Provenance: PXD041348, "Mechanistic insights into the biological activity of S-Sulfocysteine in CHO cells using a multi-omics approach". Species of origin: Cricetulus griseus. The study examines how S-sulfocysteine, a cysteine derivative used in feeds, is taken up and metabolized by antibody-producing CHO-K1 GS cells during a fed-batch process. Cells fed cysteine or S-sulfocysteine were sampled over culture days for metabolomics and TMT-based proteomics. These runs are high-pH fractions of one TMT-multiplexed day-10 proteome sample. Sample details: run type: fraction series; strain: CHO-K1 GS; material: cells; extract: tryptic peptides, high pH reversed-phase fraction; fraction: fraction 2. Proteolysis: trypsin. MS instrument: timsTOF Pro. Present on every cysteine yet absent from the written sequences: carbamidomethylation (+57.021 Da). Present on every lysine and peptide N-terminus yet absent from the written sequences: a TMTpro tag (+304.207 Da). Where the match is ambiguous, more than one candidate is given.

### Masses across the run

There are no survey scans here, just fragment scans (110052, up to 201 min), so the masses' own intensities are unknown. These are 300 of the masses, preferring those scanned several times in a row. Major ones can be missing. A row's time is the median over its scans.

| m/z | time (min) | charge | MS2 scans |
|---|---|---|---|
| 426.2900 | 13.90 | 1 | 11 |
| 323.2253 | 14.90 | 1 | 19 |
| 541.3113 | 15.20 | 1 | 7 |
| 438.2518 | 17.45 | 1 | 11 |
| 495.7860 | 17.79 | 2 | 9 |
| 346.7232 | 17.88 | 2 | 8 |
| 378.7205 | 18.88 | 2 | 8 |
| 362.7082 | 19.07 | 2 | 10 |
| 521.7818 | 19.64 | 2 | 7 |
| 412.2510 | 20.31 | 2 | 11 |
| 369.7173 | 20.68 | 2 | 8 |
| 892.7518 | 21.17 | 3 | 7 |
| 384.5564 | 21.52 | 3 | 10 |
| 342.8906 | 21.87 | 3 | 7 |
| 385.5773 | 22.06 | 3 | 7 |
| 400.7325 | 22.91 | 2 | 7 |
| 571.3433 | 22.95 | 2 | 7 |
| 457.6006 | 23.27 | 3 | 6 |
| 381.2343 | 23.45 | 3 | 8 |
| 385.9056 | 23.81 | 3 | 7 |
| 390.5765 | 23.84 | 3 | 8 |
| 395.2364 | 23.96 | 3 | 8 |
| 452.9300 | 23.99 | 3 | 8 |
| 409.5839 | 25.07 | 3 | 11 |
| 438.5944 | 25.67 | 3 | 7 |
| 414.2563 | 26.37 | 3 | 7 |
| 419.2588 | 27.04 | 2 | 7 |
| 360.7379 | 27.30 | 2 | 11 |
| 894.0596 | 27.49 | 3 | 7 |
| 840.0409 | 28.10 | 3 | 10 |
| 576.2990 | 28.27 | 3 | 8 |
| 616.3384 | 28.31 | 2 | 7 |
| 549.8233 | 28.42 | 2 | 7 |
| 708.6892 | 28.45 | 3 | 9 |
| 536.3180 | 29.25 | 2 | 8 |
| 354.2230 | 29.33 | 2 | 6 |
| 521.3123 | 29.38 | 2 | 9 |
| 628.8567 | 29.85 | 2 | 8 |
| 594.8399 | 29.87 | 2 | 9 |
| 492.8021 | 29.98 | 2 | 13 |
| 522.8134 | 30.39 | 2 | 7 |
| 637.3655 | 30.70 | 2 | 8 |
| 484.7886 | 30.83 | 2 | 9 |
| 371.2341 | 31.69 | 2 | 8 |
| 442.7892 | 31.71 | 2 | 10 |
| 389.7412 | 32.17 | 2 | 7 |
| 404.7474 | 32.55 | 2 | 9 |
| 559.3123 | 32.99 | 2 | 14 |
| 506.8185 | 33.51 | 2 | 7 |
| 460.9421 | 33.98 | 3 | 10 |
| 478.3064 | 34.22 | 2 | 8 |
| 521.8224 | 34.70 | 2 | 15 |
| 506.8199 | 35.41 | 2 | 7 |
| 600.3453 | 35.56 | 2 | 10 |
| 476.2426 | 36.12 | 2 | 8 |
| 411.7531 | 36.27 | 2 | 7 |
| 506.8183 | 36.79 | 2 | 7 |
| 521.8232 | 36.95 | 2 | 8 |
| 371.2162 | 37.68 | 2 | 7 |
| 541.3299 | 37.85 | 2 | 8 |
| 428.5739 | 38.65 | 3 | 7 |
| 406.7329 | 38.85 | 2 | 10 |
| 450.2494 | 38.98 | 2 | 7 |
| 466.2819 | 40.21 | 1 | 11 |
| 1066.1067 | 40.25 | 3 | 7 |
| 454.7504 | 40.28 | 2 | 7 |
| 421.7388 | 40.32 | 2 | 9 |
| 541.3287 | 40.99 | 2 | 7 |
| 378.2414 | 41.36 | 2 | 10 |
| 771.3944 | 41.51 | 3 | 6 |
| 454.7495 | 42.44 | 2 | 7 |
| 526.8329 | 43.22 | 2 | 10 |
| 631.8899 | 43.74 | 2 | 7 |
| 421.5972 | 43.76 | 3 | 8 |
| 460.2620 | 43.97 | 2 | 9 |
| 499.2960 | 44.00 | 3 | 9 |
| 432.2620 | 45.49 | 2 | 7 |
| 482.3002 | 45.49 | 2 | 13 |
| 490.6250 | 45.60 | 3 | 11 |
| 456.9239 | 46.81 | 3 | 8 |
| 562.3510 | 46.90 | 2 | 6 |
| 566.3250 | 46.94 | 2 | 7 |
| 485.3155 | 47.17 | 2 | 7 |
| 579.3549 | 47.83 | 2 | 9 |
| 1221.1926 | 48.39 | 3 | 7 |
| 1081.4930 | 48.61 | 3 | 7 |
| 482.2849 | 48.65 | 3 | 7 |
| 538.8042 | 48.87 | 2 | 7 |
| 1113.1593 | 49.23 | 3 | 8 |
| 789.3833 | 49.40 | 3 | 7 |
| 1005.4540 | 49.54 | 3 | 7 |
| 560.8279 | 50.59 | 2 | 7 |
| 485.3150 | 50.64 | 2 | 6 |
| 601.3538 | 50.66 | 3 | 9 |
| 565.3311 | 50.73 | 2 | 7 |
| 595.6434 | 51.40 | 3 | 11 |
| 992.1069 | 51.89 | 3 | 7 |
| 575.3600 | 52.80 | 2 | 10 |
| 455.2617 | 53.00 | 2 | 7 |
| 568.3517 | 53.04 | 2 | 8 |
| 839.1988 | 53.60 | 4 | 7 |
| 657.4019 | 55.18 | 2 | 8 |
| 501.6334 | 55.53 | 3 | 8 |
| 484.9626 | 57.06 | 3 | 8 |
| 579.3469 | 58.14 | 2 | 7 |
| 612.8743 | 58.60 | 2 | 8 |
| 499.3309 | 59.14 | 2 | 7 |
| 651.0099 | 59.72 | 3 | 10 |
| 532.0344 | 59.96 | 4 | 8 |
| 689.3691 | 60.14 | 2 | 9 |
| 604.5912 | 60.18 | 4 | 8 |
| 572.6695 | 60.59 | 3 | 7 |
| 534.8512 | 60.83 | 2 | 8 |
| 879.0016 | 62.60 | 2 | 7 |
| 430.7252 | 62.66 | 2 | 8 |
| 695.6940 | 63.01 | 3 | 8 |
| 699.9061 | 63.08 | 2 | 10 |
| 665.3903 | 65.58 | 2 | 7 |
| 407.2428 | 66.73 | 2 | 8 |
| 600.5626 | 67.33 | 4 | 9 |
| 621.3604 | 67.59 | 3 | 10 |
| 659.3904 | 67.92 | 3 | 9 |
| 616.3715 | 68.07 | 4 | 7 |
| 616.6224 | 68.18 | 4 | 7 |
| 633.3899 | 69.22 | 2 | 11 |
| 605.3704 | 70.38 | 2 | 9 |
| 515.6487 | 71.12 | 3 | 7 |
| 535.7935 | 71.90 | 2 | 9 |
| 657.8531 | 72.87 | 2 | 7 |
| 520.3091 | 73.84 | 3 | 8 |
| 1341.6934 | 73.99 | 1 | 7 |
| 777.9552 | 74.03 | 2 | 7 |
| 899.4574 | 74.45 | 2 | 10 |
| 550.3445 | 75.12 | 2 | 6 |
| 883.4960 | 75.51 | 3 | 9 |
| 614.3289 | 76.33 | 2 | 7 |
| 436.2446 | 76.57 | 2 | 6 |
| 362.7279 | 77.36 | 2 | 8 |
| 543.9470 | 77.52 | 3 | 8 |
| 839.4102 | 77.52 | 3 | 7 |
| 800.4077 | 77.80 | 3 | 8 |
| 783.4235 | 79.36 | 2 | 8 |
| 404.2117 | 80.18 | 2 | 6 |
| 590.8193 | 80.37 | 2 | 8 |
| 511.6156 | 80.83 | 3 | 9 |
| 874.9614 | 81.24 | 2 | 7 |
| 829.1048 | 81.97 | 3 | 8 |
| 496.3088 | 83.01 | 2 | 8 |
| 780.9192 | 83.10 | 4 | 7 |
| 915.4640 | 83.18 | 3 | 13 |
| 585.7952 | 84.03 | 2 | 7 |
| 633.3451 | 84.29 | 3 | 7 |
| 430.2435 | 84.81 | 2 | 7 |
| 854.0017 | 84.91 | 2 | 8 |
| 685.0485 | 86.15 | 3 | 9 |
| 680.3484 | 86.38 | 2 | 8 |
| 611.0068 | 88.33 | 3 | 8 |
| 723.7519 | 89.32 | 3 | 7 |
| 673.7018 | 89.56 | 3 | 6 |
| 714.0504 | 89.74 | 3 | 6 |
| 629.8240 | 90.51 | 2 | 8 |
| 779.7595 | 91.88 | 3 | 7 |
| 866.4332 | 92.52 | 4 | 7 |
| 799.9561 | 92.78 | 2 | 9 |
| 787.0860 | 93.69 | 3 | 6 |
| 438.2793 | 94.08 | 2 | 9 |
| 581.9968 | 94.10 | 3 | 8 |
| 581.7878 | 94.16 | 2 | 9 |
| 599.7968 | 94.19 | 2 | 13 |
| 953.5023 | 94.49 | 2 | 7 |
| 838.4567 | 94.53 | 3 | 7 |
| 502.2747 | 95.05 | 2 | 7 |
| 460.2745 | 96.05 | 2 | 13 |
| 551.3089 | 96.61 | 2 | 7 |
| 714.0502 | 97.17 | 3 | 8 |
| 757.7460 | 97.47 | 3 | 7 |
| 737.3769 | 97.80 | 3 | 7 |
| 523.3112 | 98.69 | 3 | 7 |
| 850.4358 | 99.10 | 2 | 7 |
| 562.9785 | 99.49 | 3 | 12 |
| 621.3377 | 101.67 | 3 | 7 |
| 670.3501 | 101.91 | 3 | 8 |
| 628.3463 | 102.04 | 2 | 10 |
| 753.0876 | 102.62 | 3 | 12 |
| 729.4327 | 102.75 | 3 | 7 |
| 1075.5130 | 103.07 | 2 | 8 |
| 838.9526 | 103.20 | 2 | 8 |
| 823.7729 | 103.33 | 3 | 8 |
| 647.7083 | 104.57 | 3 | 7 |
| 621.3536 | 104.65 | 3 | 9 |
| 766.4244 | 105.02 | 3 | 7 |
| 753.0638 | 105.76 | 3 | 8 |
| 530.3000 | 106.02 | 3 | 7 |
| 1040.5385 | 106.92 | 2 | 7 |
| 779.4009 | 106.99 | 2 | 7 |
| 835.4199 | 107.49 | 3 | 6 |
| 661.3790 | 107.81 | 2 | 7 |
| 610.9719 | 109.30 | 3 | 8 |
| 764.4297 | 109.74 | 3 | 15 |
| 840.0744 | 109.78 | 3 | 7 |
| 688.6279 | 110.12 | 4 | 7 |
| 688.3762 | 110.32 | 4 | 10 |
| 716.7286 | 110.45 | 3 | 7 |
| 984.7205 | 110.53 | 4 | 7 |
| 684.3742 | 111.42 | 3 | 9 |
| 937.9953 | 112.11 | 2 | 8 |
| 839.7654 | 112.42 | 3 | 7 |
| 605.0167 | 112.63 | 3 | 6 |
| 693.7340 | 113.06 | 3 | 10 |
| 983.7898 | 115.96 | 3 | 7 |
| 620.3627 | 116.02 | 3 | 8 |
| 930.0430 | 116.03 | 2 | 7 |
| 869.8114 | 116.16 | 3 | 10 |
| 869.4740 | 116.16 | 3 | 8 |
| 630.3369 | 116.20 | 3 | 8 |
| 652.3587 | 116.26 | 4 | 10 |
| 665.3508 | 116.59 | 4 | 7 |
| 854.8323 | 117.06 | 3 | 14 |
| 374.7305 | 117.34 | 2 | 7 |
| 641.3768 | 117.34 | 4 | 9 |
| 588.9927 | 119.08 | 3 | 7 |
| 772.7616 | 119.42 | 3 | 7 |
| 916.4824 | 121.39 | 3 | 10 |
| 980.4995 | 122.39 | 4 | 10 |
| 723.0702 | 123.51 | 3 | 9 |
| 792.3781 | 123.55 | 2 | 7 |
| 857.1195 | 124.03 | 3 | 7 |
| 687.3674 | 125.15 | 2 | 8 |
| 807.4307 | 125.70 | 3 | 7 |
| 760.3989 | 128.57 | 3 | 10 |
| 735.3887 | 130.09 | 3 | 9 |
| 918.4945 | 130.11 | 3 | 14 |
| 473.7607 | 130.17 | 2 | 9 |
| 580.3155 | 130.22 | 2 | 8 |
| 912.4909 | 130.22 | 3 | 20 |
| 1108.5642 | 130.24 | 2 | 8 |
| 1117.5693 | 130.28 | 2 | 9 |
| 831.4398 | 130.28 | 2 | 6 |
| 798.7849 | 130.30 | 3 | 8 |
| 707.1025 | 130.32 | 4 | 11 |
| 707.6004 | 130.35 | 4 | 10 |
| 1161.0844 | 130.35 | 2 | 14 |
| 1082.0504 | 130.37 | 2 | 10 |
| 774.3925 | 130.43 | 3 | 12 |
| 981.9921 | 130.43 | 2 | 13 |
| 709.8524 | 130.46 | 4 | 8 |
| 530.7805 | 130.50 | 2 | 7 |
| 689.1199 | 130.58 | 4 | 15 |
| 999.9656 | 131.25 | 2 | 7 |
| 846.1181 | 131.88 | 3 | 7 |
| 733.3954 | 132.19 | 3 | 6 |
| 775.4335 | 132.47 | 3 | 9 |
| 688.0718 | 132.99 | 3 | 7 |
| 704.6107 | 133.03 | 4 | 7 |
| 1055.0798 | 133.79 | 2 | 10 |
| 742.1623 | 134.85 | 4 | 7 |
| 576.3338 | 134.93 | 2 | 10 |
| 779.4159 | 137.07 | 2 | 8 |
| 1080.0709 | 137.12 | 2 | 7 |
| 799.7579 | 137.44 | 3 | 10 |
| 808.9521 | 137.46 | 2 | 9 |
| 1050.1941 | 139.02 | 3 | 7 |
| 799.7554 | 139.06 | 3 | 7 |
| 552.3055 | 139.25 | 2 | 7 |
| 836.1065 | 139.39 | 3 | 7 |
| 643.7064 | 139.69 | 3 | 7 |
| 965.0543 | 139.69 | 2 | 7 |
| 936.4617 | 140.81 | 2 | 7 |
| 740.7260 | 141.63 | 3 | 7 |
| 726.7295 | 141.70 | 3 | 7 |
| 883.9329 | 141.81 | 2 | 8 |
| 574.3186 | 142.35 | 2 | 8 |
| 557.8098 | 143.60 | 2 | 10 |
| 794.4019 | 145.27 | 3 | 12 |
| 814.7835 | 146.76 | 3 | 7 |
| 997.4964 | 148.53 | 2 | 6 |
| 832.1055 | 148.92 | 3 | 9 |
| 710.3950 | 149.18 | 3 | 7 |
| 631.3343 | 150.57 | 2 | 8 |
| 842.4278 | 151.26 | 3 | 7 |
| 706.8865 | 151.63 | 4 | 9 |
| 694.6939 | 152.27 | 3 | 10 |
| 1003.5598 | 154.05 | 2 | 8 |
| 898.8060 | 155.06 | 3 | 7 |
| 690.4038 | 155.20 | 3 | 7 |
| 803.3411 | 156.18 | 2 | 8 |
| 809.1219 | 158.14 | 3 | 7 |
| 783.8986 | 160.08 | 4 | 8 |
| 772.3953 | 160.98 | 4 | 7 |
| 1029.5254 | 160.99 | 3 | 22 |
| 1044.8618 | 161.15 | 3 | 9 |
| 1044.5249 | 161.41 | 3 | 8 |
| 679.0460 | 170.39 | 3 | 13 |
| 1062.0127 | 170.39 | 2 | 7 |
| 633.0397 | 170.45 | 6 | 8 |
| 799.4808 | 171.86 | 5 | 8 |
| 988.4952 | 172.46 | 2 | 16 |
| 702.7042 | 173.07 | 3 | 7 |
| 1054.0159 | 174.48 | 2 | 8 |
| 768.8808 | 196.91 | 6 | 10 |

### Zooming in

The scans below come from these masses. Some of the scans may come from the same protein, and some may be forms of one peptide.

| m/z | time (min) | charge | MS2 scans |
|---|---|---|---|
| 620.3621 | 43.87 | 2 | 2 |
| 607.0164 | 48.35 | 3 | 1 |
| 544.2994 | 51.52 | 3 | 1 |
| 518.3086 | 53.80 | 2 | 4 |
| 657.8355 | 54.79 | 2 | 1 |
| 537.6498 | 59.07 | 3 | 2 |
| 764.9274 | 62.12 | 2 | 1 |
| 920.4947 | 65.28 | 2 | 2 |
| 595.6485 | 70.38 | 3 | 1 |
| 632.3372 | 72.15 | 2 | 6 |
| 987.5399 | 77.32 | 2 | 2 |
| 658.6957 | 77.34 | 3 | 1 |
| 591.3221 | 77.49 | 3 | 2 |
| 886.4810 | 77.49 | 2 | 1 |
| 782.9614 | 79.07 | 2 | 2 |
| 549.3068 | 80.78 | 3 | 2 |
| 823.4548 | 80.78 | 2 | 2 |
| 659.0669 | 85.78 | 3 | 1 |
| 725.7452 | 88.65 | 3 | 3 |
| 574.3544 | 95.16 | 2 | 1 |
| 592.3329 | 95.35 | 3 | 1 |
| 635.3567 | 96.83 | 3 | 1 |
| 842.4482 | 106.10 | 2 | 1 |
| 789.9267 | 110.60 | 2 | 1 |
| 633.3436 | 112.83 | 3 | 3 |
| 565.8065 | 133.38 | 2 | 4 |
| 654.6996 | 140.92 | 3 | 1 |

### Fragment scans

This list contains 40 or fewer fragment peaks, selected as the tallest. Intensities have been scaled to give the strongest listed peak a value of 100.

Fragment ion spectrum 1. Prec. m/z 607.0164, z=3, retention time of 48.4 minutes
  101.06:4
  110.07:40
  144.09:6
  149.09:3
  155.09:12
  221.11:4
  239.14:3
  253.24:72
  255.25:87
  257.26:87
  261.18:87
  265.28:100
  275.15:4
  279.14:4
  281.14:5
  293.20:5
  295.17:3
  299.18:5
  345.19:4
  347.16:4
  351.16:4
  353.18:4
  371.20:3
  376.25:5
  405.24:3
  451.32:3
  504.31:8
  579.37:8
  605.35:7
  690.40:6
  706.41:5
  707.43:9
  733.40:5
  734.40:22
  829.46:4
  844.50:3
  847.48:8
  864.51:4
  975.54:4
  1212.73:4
Explained peaks:
  451.32 y1
  579.37 y2
  707.43 y3
  844.50 y4
  376.25 b1
  504.31 b2
  605.35 b3
  734.40 b4
  847.48 b5
  975.54 b6
  690.40 y3-NH3
  706.41 a4
  110.07 immonium H
Shortlist: {"AQTELQHQQK": "99%"}

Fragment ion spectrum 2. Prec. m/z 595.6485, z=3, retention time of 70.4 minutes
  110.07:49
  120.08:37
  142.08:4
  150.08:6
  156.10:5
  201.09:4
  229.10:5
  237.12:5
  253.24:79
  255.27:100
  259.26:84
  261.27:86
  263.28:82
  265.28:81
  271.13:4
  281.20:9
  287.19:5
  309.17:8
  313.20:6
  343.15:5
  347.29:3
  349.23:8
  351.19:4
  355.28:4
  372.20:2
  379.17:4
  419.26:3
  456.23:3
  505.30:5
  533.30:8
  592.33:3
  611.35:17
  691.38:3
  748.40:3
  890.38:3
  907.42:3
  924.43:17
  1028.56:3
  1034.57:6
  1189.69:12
Explained peaks:
  611.35 y2
  748.40 y3
  456.23 y8^3
  419.26 b1
  533.30 b2
  924.43 b5
  907.42 b5-NH3
  505.30 a2
  110.07 immonium H
  120.08 immonium F
Shortlist: {"NNFEDLHCK": "95%"}

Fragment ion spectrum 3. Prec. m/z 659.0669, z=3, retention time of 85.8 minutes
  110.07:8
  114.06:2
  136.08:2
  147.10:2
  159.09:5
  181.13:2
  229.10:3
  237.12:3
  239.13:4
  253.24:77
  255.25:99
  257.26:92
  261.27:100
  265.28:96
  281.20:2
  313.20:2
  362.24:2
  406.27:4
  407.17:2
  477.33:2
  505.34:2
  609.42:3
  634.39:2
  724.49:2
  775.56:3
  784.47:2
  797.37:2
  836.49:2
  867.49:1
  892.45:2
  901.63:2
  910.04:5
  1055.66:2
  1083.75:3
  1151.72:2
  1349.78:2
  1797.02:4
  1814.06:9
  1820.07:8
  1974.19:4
Explained peaks:
  1083.75 y4
  406.27 b1
  505.34 b2
  892.45 b5
  477.33 a2
Shortlist: {"TVEEELSKK": "90%"}

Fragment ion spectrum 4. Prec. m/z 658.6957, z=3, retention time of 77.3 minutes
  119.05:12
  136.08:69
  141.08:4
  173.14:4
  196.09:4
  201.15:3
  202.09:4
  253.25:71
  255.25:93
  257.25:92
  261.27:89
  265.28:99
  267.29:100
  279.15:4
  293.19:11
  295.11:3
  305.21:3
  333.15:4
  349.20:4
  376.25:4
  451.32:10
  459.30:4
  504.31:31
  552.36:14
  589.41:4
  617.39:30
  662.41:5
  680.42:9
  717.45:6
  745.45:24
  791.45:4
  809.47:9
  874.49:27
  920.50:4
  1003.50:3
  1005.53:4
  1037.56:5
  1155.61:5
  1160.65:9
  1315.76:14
Explained peaks:
  451.32 y1
  552.36 y2
  680.42 y3
  809.47 y4
  376.25 b1
  504.31 b2
  617.39 b3
  745.45 b4
  874.49 b5
  1037.56 b6
  662.41 y3-H2O
  791.45 y4-H2O
  920.50 y5-NH3
  717.45 a4
  136.08 immonium Y
  305.21 intact tag
Shortlist: {"AQLQEYQEQTK": "99%"}

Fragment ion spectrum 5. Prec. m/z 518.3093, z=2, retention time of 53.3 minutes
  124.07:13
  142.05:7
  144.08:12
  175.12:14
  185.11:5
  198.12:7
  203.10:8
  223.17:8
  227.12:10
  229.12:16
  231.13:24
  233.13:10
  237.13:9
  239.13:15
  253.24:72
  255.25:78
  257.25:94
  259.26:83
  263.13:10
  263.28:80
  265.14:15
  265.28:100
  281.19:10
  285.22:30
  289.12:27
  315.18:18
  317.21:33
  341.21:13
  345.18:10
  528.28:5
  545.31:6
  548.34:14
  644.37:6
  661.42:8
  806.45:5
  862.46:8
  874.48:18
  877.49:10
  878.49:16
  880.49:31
Explained peaks:
  175.12 y1
  545.31 y5
  644.37 y6
  548.34 b3
  661.42 b4
  528.28 y5-NH3
Shortlist: {"SVGLAER": "90%"}

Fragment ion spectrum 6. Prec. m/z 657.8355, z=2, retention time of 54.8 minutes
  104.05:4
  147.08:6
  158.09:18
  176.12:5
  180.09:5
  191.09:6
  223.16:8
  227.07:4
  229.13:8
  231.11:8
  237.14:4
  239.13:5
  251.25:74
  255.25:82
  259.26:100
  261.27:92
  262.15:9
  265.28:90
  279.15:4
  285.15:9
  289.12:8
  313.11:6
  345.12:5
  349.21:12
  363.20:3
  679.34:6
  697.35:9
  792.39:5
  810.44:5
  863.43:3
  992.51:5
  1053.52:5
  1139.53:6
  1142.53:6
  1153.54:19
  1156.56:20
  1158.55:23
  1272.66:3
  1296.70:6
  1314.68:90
Explained peaks:
  262.15 y2
  792.39 y7
  697.35 b4
  810.44 b5
  1053.52 b7
  158.09 y1-NH3
  679.34 b4-H2O
  104.05 immonium M
Shortlist: {"SMSSLQDSR": "90%"}

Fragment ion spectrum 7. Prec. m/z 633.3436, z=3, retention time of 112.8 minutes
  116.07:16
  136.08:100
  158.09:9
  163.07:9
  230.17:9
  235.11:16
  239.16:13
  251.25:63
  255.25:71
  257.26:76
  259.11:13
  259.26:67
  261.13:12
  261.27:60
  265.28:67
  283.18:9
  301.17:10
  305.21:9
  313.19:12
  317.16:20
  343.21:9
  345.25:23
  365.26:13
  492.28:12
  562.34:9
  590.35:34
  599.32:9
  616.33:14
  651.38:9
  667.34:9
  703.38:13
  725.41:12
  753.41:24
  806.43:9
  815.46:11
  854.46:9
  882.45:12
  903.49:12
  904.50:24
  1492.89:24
Explained peaks:
  616.33 y6
  703.38 y7
  903.49 y9
  590.35 b3
  753.41 b4
  882.45 b5
  158.09 y1-NH3
  343.21 y3-H2O
  599.32 y6-NH3
  562.34 a3
  725.41 a4
  854.46 a5
  136.08 immonium Y
Shortlist: {"EGVYEISLSPTGVSR": "90%"}

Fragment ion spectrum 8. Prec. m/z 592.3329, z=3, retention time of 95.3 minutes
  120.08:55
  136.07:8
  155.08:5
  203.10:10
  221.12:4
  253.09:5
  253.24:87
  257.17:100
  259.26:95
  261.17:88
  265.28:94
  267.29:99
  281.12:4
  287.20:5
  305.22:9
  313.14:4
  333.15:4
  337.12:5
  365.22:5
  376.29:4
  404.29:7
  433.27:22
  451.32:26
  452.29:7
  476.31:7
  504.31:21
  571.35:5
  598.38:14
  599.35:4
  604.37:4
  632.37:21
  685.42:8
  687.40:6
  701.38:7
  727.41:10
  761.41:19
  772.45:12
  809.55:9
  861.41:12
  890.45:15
Explained peaks:
  451.32 y1
  598.38 y2
  685.42 y3
  772.45 y4
  433.27 b1
  504.31 b2
  632.37 b3
  761.41 b4
  890.45 b5
  604.37 a3
  120.08 immonium F
Shortlist: {"QAQEELSSFK": "99%"}

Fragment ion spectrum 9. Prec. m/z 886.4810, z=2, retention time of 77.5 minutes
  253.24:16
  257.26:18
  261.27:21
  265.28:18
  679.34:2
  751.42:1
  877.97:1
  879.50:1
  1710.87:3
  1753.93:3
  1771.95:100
Explained peaks:
  751.42 y4
  879.50 y5
  679.34 b3
  877.97 prec-NH3^2
  1771.95 prec
Shortlist: {"VCDTLQGENK": "90%"}

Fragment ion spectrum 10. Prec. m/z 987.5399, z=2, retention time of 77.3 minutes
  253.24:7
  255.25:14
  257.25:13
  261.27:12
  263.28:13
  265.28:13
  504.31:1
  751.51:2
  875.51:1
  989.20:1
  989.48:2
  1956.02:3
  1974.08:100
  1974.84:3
Explained peaks:
  504.31 b2
  1974.08 prec
Shortlist: {"AQLQEYQEQTK": "60%", "none of these": "40%"}

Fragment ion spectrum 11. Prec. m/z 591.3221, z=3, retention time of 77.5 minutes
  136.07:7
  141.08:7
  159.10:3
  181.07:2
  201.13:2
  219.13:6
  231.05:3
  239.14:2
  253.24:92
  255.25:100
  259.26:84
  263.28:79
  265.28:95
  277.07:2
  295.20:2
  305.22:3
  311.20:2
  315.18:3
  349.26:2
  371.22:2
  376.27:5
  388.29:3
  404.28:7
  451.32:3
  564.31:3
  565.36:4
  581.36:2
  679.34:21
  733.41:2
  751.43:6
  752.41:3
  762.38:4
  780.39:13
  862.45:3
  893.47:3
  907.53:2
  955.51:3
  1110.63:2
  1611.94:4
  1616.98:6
Explained peaks:
  451.32 y1
  565.36 y2
  751.43 y4
  404.28 b1
  564.31 b2
  679.34 b3
  780.39 b4
  893.47 b5
  733.41 y4-H2O
  862.45 y5-NH3
  762.38 b4-H2O
  305.22 intact tag
Shortlist: {"VCDTLQGENK": "90%"}

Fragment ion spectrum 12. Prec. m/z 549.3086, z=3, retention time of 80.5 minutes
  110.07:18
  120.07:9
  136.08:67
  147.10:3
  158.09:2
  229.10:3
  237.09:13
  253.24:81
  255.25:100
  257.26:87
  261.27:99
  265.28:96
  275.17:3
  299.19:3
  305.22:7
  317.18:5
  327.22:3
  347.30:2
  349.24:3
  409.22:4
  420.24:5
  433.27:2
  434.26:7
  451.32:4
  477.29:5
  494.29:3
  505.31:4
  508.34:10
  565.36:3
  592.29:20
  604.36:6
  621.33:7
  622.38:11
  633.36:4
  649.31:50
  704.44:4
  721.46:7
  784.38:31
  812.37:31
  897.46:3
Explained peaks:
  451.32 y1
  508.34 y2
  622.38 y3
  721.46 y4
  420.24 b1
  592.29 b3
  649.31 b4
  812.37 b5
  784.38 a5
  136.08 immonium Y
Shortlist: {"DGDGYIVNGK": "99%"}

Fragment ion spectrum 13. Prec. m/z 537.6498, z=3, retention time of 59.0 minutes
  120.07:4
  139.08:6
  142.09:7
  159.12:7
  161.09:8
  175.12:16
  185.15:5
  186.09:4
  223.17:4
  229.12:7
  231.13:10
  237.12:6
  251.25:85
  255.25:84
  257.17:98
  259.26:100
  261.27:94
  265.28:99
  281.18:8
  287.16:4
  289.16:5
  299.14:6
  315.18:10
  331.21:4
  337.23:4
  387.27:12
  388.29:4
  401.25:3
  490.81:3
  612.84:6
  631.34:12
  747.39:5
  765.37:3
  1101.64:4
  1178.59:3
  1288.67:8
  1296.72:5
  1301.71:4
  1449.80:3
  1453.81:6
Explained peaks:
  175.12 y1
  387.27 y3
  631.34 y5
  490.81 b3^2
  612.84 b5^2
  257.17 y2-NH3
Shortlist: {"QKDEDLVR": "90%"}

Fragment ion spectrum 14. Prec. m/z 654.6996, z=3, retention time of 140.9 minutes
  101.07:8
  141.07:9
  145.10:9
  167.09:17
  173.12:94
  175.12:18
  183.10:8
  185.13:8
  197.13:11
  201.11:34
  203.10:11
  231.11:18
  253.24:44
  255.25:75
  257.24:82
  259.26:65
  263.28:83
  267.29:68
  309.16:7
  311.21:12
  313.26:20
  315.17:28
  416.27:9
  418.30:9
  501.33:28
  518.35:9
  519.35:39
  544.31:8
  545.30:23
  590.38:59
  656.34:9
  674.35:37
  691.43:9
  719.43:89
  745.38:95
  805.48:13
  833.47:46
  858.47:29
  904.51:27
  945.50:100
Explained peaks:
  175.12 y1
  545.30 y4
  674.35 y5
  745.38 y6
  858.47 y7
  945.50 y8
  418.30 b1
  519.35 b2
  590.38 b3
  719.43 b4
  833.47 b5
  904.51 b6
  656.34 y5-H2O
  501.33 b2-H2O
  691.43 a4
  805.48 a5
  185.13 internal AL
  101.07 immonium Q
Shortlist: {"LTAENALSLAEEQIR": "99%"}

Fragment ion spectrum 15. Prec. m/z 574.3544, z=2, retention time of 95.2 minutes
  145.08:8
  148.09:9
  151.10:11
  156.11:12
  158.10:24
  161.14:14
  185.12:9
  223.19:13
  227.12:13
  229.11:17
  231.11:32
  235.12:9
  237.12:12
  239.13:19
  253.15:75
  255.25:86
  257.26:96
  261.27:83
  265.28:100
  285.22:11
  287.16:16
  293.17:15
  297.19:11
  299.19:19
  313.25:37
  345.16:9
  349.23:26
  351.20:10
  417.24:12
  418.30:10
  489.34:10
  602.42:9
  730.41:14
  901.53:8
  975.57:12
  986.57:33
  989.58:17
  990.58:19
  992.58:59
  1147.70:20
Explained peaks:
  417.24 y3
  730.41 y6
  418.30 b1
  489.34 b2
  602.42 b3
  1147.70 prec
Shortlist: {"IAIEEIR": "55%", "LALEELR": "35%"}
Leucine and isoleucine cannot be told apart here.

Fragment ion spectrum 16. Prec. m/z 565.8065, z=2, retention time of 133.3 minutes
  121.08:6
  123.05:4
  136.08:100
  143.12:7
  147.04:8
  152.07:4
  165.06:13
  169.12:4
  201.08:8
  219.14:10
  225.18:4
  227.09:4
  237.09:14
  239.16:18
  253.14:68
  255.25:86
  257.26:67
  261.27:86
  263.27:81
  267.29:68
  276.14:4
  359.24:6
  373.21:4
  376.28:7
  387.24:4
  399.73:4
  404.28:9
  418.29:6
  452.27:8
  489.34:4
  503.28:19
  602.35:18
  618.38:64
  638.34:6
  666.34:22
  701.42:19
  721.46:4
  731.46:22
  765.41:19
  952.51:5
Explained peaks: none made
Shortlist: none found

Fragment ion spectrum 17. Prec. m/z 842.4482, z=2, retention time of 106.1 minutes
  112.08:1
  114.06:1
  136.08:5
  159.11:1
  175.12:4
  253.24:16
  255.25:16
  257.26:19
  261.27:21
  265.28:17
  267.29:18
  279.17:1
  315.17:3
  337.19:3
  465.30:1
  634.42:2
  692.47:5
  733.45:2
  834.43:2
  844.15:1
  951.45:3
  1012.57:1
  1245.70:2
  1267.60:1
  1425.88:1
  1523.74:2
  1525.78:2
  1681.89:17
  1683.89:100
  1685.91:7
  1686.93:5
Explained peaks:
  175.12 y1
  951.45 y7
  733.45 b4
  1683.89 prec
  136.08 immonium Y
Shortlist: {"IISDYQQLEDR": "60%", "none of these": "40%"}

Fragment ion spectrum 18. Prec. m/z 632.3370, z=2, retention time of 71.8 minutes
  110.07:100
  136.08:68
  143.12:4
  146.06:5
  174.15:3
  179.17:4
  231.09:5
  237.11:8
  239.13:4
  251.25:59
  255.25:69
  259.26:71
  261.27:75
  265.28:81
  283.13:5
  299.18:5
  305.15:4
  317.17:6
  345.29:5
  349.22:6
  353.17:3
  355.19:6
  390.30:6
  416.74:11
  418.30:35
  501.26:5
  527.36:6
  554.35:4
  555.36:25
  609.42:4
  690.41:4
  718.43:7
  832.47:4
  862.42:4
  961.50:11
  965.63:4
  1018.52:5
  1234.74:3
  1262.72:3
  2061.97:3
Explained peaks:
  418.30 b1
  555.36 b2
  718.43 b3
  832.47 b4
  416.74 b4^2
  961.50 b5
  1018.52 b6
  501.26 b6-NH3^2
  390.30 a1
  527.36 a2
  110.07 immonium H
  136.08 immonium Y
Shortlist: {"LHYNEGLN": "98%"}

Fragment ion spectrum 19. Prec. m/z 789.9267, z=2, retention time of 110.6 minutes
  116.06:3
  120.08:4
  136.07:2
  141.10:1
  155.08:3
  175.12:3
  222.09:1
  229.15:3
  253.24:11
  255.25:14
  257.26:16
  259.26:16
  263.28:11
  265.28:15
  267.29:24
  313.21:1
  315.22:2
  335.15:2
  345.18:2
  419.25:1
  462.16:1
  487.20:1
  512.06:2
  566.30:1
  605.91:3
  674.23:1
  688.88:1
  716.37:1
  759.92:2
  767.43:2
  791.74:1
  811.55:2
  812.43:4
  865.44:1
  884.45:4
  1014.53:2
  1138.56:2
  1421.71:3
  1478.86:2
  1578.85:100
Explained peaks:
  812.43 y8
  767.43 b4
  1578.85 prec
  120.08 immonium F
Shortlist: {"DFSIPGVSPAER": "60%", "none of these": "40%"}

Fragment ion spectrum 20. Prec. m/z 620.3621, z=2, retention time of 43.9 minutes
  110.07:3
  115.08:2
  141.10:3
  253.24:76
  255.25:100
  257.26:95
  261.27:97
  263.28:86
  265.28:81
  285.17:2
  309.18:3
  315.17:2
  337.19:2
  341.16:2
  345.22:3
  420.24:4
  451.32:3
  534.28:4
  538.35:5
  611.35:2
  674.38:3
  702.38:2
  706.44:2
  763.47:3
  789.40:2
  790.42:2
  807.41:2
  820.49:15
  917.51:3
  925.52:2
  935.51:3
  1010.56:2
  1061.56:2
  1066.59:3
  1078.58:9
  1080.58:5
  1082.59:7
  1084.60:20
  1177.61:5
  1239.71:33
Explained peaks:
  451.32 y1
  538.35 y2
  706.44 y4
  763.47 y5
  820.49 y6
  420.24 b1
  534.28 b3
  702.38 b5
  789.40 b6
  345.22 y4-NH3^2
  674.38 a5
  611.35 prec-H2O^2
  1239.71 prec
Shortlist: {"DGGPASK": "90%"}

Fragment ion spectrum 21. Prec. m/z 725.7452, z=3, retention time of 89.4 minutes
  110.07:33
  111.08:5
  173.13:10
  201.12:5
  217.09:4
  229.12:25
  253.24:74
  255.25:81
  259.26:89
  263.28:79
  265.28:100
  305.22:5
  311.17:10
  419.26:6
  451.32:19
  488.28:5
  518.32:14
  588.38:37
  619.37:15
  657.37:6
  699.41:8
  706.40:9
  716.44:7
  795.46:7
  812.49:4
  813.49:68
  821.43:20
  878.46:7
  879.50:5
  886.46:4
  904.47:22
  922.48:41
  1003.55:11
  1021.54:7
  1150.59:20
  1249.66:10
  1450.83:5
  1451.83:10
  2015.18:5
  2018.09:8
Explained peaks:
  451.32 y1
  588.38 y2
  716.44 y3
  813.49 y4
  419.26 b1
  518.32 b2
  619.37 b3
  706.40 b4
  821.43 b5
  922.48 b6
  1021.54 b7
  1150.59 b8
  1249.66 b9
  699.41 y3-NH3
  1451.83 y10-H2O
  904.47 b6-H2O
  1003.55 b7-H2O
  110.07 immonium H
  111.08 immonium H M+1
Shortlist: {"NVTSDTVEVLPQHK": "99%"}

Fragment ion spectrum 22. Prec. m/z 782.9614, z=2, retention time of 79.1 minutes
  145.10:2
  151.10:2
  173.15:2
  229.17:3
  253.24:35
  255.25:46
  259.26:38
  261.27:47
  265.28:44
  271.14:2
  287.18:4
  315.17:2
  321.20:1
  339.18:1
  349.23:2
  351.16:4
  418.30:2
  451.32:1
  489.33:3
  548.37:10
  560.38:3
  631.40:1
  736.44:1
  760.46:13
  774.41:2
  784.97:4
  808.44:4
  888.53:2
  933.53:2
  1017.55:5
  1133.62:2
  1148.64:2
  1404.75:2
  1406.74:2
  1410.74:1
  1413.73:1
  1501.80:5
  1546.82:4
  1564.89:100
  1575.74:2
Explained peaks:
  451.32 y1
  548.37 y2
  418.30 b1
  489.33 b2
  560.38 b3
  631.40 b4
  760.46 b5
  1017.55 b8
Shortlist: {"LAAAEGAEPK": "90%"}

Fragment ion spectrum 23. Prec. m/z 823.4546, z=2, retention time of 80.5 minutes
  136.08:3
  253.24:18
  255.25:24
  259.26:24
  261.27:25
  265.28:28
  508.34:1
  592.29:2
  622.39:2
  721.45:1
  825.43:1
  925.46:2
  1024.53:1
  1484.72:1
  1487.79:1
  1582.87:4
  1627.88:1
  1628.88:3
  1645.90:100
Same neutral mass as scan 12, in a different charge state and at about the same time. Recurring here: that scan's b3, y2, y3 and y4.
Explained peaks:
  508.34 y2
  622.39 y3
  721.45 y4
  592.29 b3
  925.46 b6
  1024.53 b7
  1645.90 prec
  136.08 immonium Y
Shortlist: {"DGDGYIVNGK": "90%"}

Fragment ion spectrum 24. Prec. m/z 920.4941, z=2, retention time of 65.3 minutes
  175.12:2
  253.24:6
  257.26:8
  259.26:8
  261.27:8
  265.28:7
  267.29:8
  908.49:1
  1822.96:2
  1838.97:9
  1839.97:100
Explained peaks:
  175.12 y1
  1839.97 prec
Shortlist: {"ASSQTEILSTQSQR": "60%", "none of these": "40%"}

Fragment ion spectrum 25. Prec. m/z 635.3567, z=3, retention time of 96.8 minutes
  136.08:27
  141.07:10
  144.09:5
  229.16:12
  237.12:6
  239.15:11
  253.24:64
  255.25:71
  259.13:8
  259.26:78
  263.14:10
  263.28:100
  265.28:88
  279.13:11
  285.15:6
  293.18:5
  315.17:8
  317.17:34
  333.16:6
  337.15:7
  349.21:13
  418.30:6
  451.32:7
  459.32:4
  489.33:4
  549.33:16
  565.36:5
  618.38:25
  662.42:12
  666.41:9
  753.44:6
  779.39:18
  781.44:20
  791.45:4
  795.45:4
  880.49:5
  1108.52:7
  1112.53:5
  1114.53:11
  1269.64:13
Explained peaks:
  451.32 y1
  666.41 y3
  795.45 y4
  489.33 b2
  618.38 b3
  781.44 b4
  753.44 a4
  136.08 immonium Y
Shortlist: {"ALEYVQTESQK": "90%"}

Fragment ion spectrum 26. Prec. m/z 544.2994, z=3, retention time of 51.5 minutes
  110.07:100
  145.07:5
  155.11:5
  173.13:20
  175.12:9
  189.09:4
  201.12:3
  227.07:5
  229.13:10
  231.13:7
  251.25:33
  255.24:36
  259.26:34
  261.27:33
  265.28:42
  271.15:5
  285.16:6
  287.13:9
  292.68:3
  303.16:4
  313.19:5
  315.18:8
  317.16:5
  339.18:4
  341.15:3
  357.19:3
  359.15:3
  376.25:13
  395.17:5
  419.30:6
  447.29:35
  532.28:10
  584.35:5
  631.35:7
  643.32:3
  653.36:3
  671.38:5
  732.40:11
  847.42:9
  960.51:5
Explained peaks:
  175.12 y1
  532.28 y6
  631.35 y7
  732.40 y8
  847.42 y9
  960.51 y10
  376.25 b1
  447.29 b2
  584.35 b3
  292.68 b3^2
  671.38 b4
  229.13 y2-NH3
  653.36 b4-H2O
  419.30 a2
  173.13 internal SI-CO
  201.12 internal SI
  110.07 immonium H
Shortlist: {"AAHSIDTVGSAAAR": "99%"}

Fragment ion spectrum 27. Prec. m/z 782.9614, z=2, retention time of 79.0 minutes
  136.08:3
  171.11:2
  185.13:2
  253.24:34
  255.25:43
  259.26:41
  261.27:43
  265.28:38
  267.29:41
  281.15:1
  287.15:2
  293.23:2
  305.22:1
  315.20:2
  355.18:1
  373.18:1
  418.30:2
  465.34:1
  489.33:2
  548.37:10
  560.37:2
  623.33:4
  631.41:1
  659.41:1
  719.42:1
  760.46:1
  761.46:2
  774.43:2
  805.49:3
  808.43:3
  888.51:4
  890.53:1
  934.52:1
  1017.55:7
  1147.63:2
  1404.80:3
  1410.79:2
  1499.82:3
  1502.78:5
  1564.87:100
Same precursor as scan 22 and at about the same time. Recurring here: scan 22's b1, b2, b3, b4, b5, b8 and y2.
Explained peaks:
  548.37 y2
  805.49 y5
  934.52 y6
  1147.63 y9
  418.30 b1
  489.33 b2
  560.37 b3
  631.41 b4
  760.46 b5
  888.51 b7
  1017.55 b8
  659.41 y3-H2O
  305.22 intact tag
Shortlist: {"LAAAEGAEPK": "90%"}

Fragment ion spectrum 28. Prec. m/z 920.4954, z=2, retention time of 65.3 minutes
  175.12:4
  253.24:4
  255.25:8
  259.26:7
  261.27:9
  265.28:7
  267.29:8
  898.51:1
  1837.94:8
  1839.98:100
Explained peaks:
  175.12 y1
  1839.98 prec
Shortlist: {"ASSQTEILSTQSQR": "60%", "none of these": "40%"}

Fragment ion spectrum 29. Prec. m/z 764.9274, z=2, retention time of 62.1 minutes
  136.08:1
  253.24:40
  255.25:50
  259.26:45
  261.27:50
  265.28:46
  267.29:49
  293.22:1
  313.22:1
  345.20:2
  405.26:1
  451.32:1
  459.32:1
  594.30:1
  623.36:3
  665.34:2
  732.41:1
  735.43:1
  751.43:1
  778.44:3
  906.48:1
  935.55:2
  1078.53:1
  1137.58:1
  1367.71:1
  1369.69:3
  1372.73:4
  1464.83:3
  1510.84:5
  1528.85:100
Explained peaks:
  451.32 y1
  623.36 y3
  751.43 y4
  935.55 y6
  594.30 b3
  665.34 b4
  778.44 b5
  906.48 b6
  1078.53 b8
  1528.85 prec
Shortlist: {"SSDALQGDK": "90%"}

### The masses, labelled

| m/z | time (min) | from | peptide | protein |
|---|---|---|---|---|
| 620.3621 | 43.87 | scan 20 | DGGPASK | Smarcc1 |
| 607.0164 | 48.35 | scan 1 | AQTELQHQQK | Golgb1 |
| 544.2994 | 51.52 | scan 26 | AAHSIDTVGSAAAR | Acad11 |
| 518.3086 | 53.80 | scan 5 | SVGLAER | Acad11 |
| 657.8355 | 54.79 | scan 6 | SMSSLQDSR | Golgb1 |
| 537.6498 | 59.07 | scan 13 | QKDEDLVR | Golgb1 |
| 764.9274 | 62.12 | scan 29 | SSDALQGDK | Golgb1 |
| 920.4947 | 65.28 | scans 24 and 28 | ASSQTEILSTQSQR (uncertain) | Golgb1, if the peptide is right |
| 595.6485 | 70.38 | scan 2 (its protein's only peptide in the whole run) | NNFEDLHCK | Rabgap1l (rests on one peptide) |
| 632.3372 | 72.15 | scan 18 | LHYNEGLN | Ppp1r2 |
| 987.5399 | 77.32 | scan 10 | AQLQEYQEQTK (uncertain) | Golgb1, if the peptide is right |
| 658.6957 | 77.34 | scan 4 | AQLQEYQEQTK | Golgb1 |
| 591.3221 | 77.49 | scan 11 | VCDTLQGENK | Golgb1 |
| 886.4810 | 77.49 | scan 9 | VCDTLQGENK | Golgb1 |
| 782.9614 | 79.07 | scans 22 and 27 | LAAAEGAEPK | Ppp1r2 |
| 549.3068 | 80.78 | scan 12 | DGDGYIVNGK | Acad11 |
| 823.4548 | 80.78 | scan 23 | DGDGYIVNGK | Acad11 |
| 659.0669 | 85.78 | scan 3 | TVEEELSKK | Ppp1r2 |
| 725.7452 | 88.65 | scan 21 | NVTSDTVEVLPQHK | Acad11 |
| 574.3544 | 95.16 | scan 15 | IAIEEIR (I or L uncertain) | Acad11 |
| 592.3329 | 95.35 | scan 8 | QAQEELSSFK | Golgb1 |
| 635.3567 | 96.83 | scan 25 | ALEYVQTESQK | Golgb1 |
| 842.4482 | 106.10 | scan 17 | IISDYQQLEDR (uncertain) | Golgb1, if the peptide is right |
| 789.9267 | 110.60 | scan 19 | DFSIPGVSPAER (uncertain) | Acad11, if the peptide is right |
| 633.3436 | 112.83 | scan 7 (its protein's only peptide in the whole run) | EGVYEISLSPTGVSR | Alpha-ketoglutarate-dependent dioxygenase alkB homolog 3 (G3HWX9) (rests on one peptide) |
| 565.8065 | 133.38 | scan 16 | unassigned | - |
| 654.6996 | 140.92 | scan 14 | LTAENALSLAEEQIR | Golgb1 |

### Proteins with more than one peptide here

- Scans 1, 4, 6, 8, 9, 11, 13, 14, 25 and 29: 9 peptides of Golgin subfamily B member 1 isoform X11 (Golgb1, A0A9J7JGC2). These scans cover residues 2668-2678, 2696-2705, 2742-2749, 2892-2911, 3213-3221, 3353-3361, 3532-3542 and 3771-3785 of its 3866 residues. Scans 10, 17, 24 and 28 may belong here too.
- Scans 3, 18, 22 and 27: 3 peptides of Protein phosphatase inhibitor 2 isoform X2 (Ppp1r2, A0A8C2MRA7). These scans cover residues 35-43, 104-113 and 146-153 of its 205 residues.
- Scans 5, 12, 15, 21, 23 and 26: 5 peptides of Acyl-CoA dehydrogenase family member 11 (Acad11, G3GZH2). These scans cover residues 4-17, 525-534, 638-644, 678-684 and 690-703 of its 779 residues. Scan 19 may belong here too.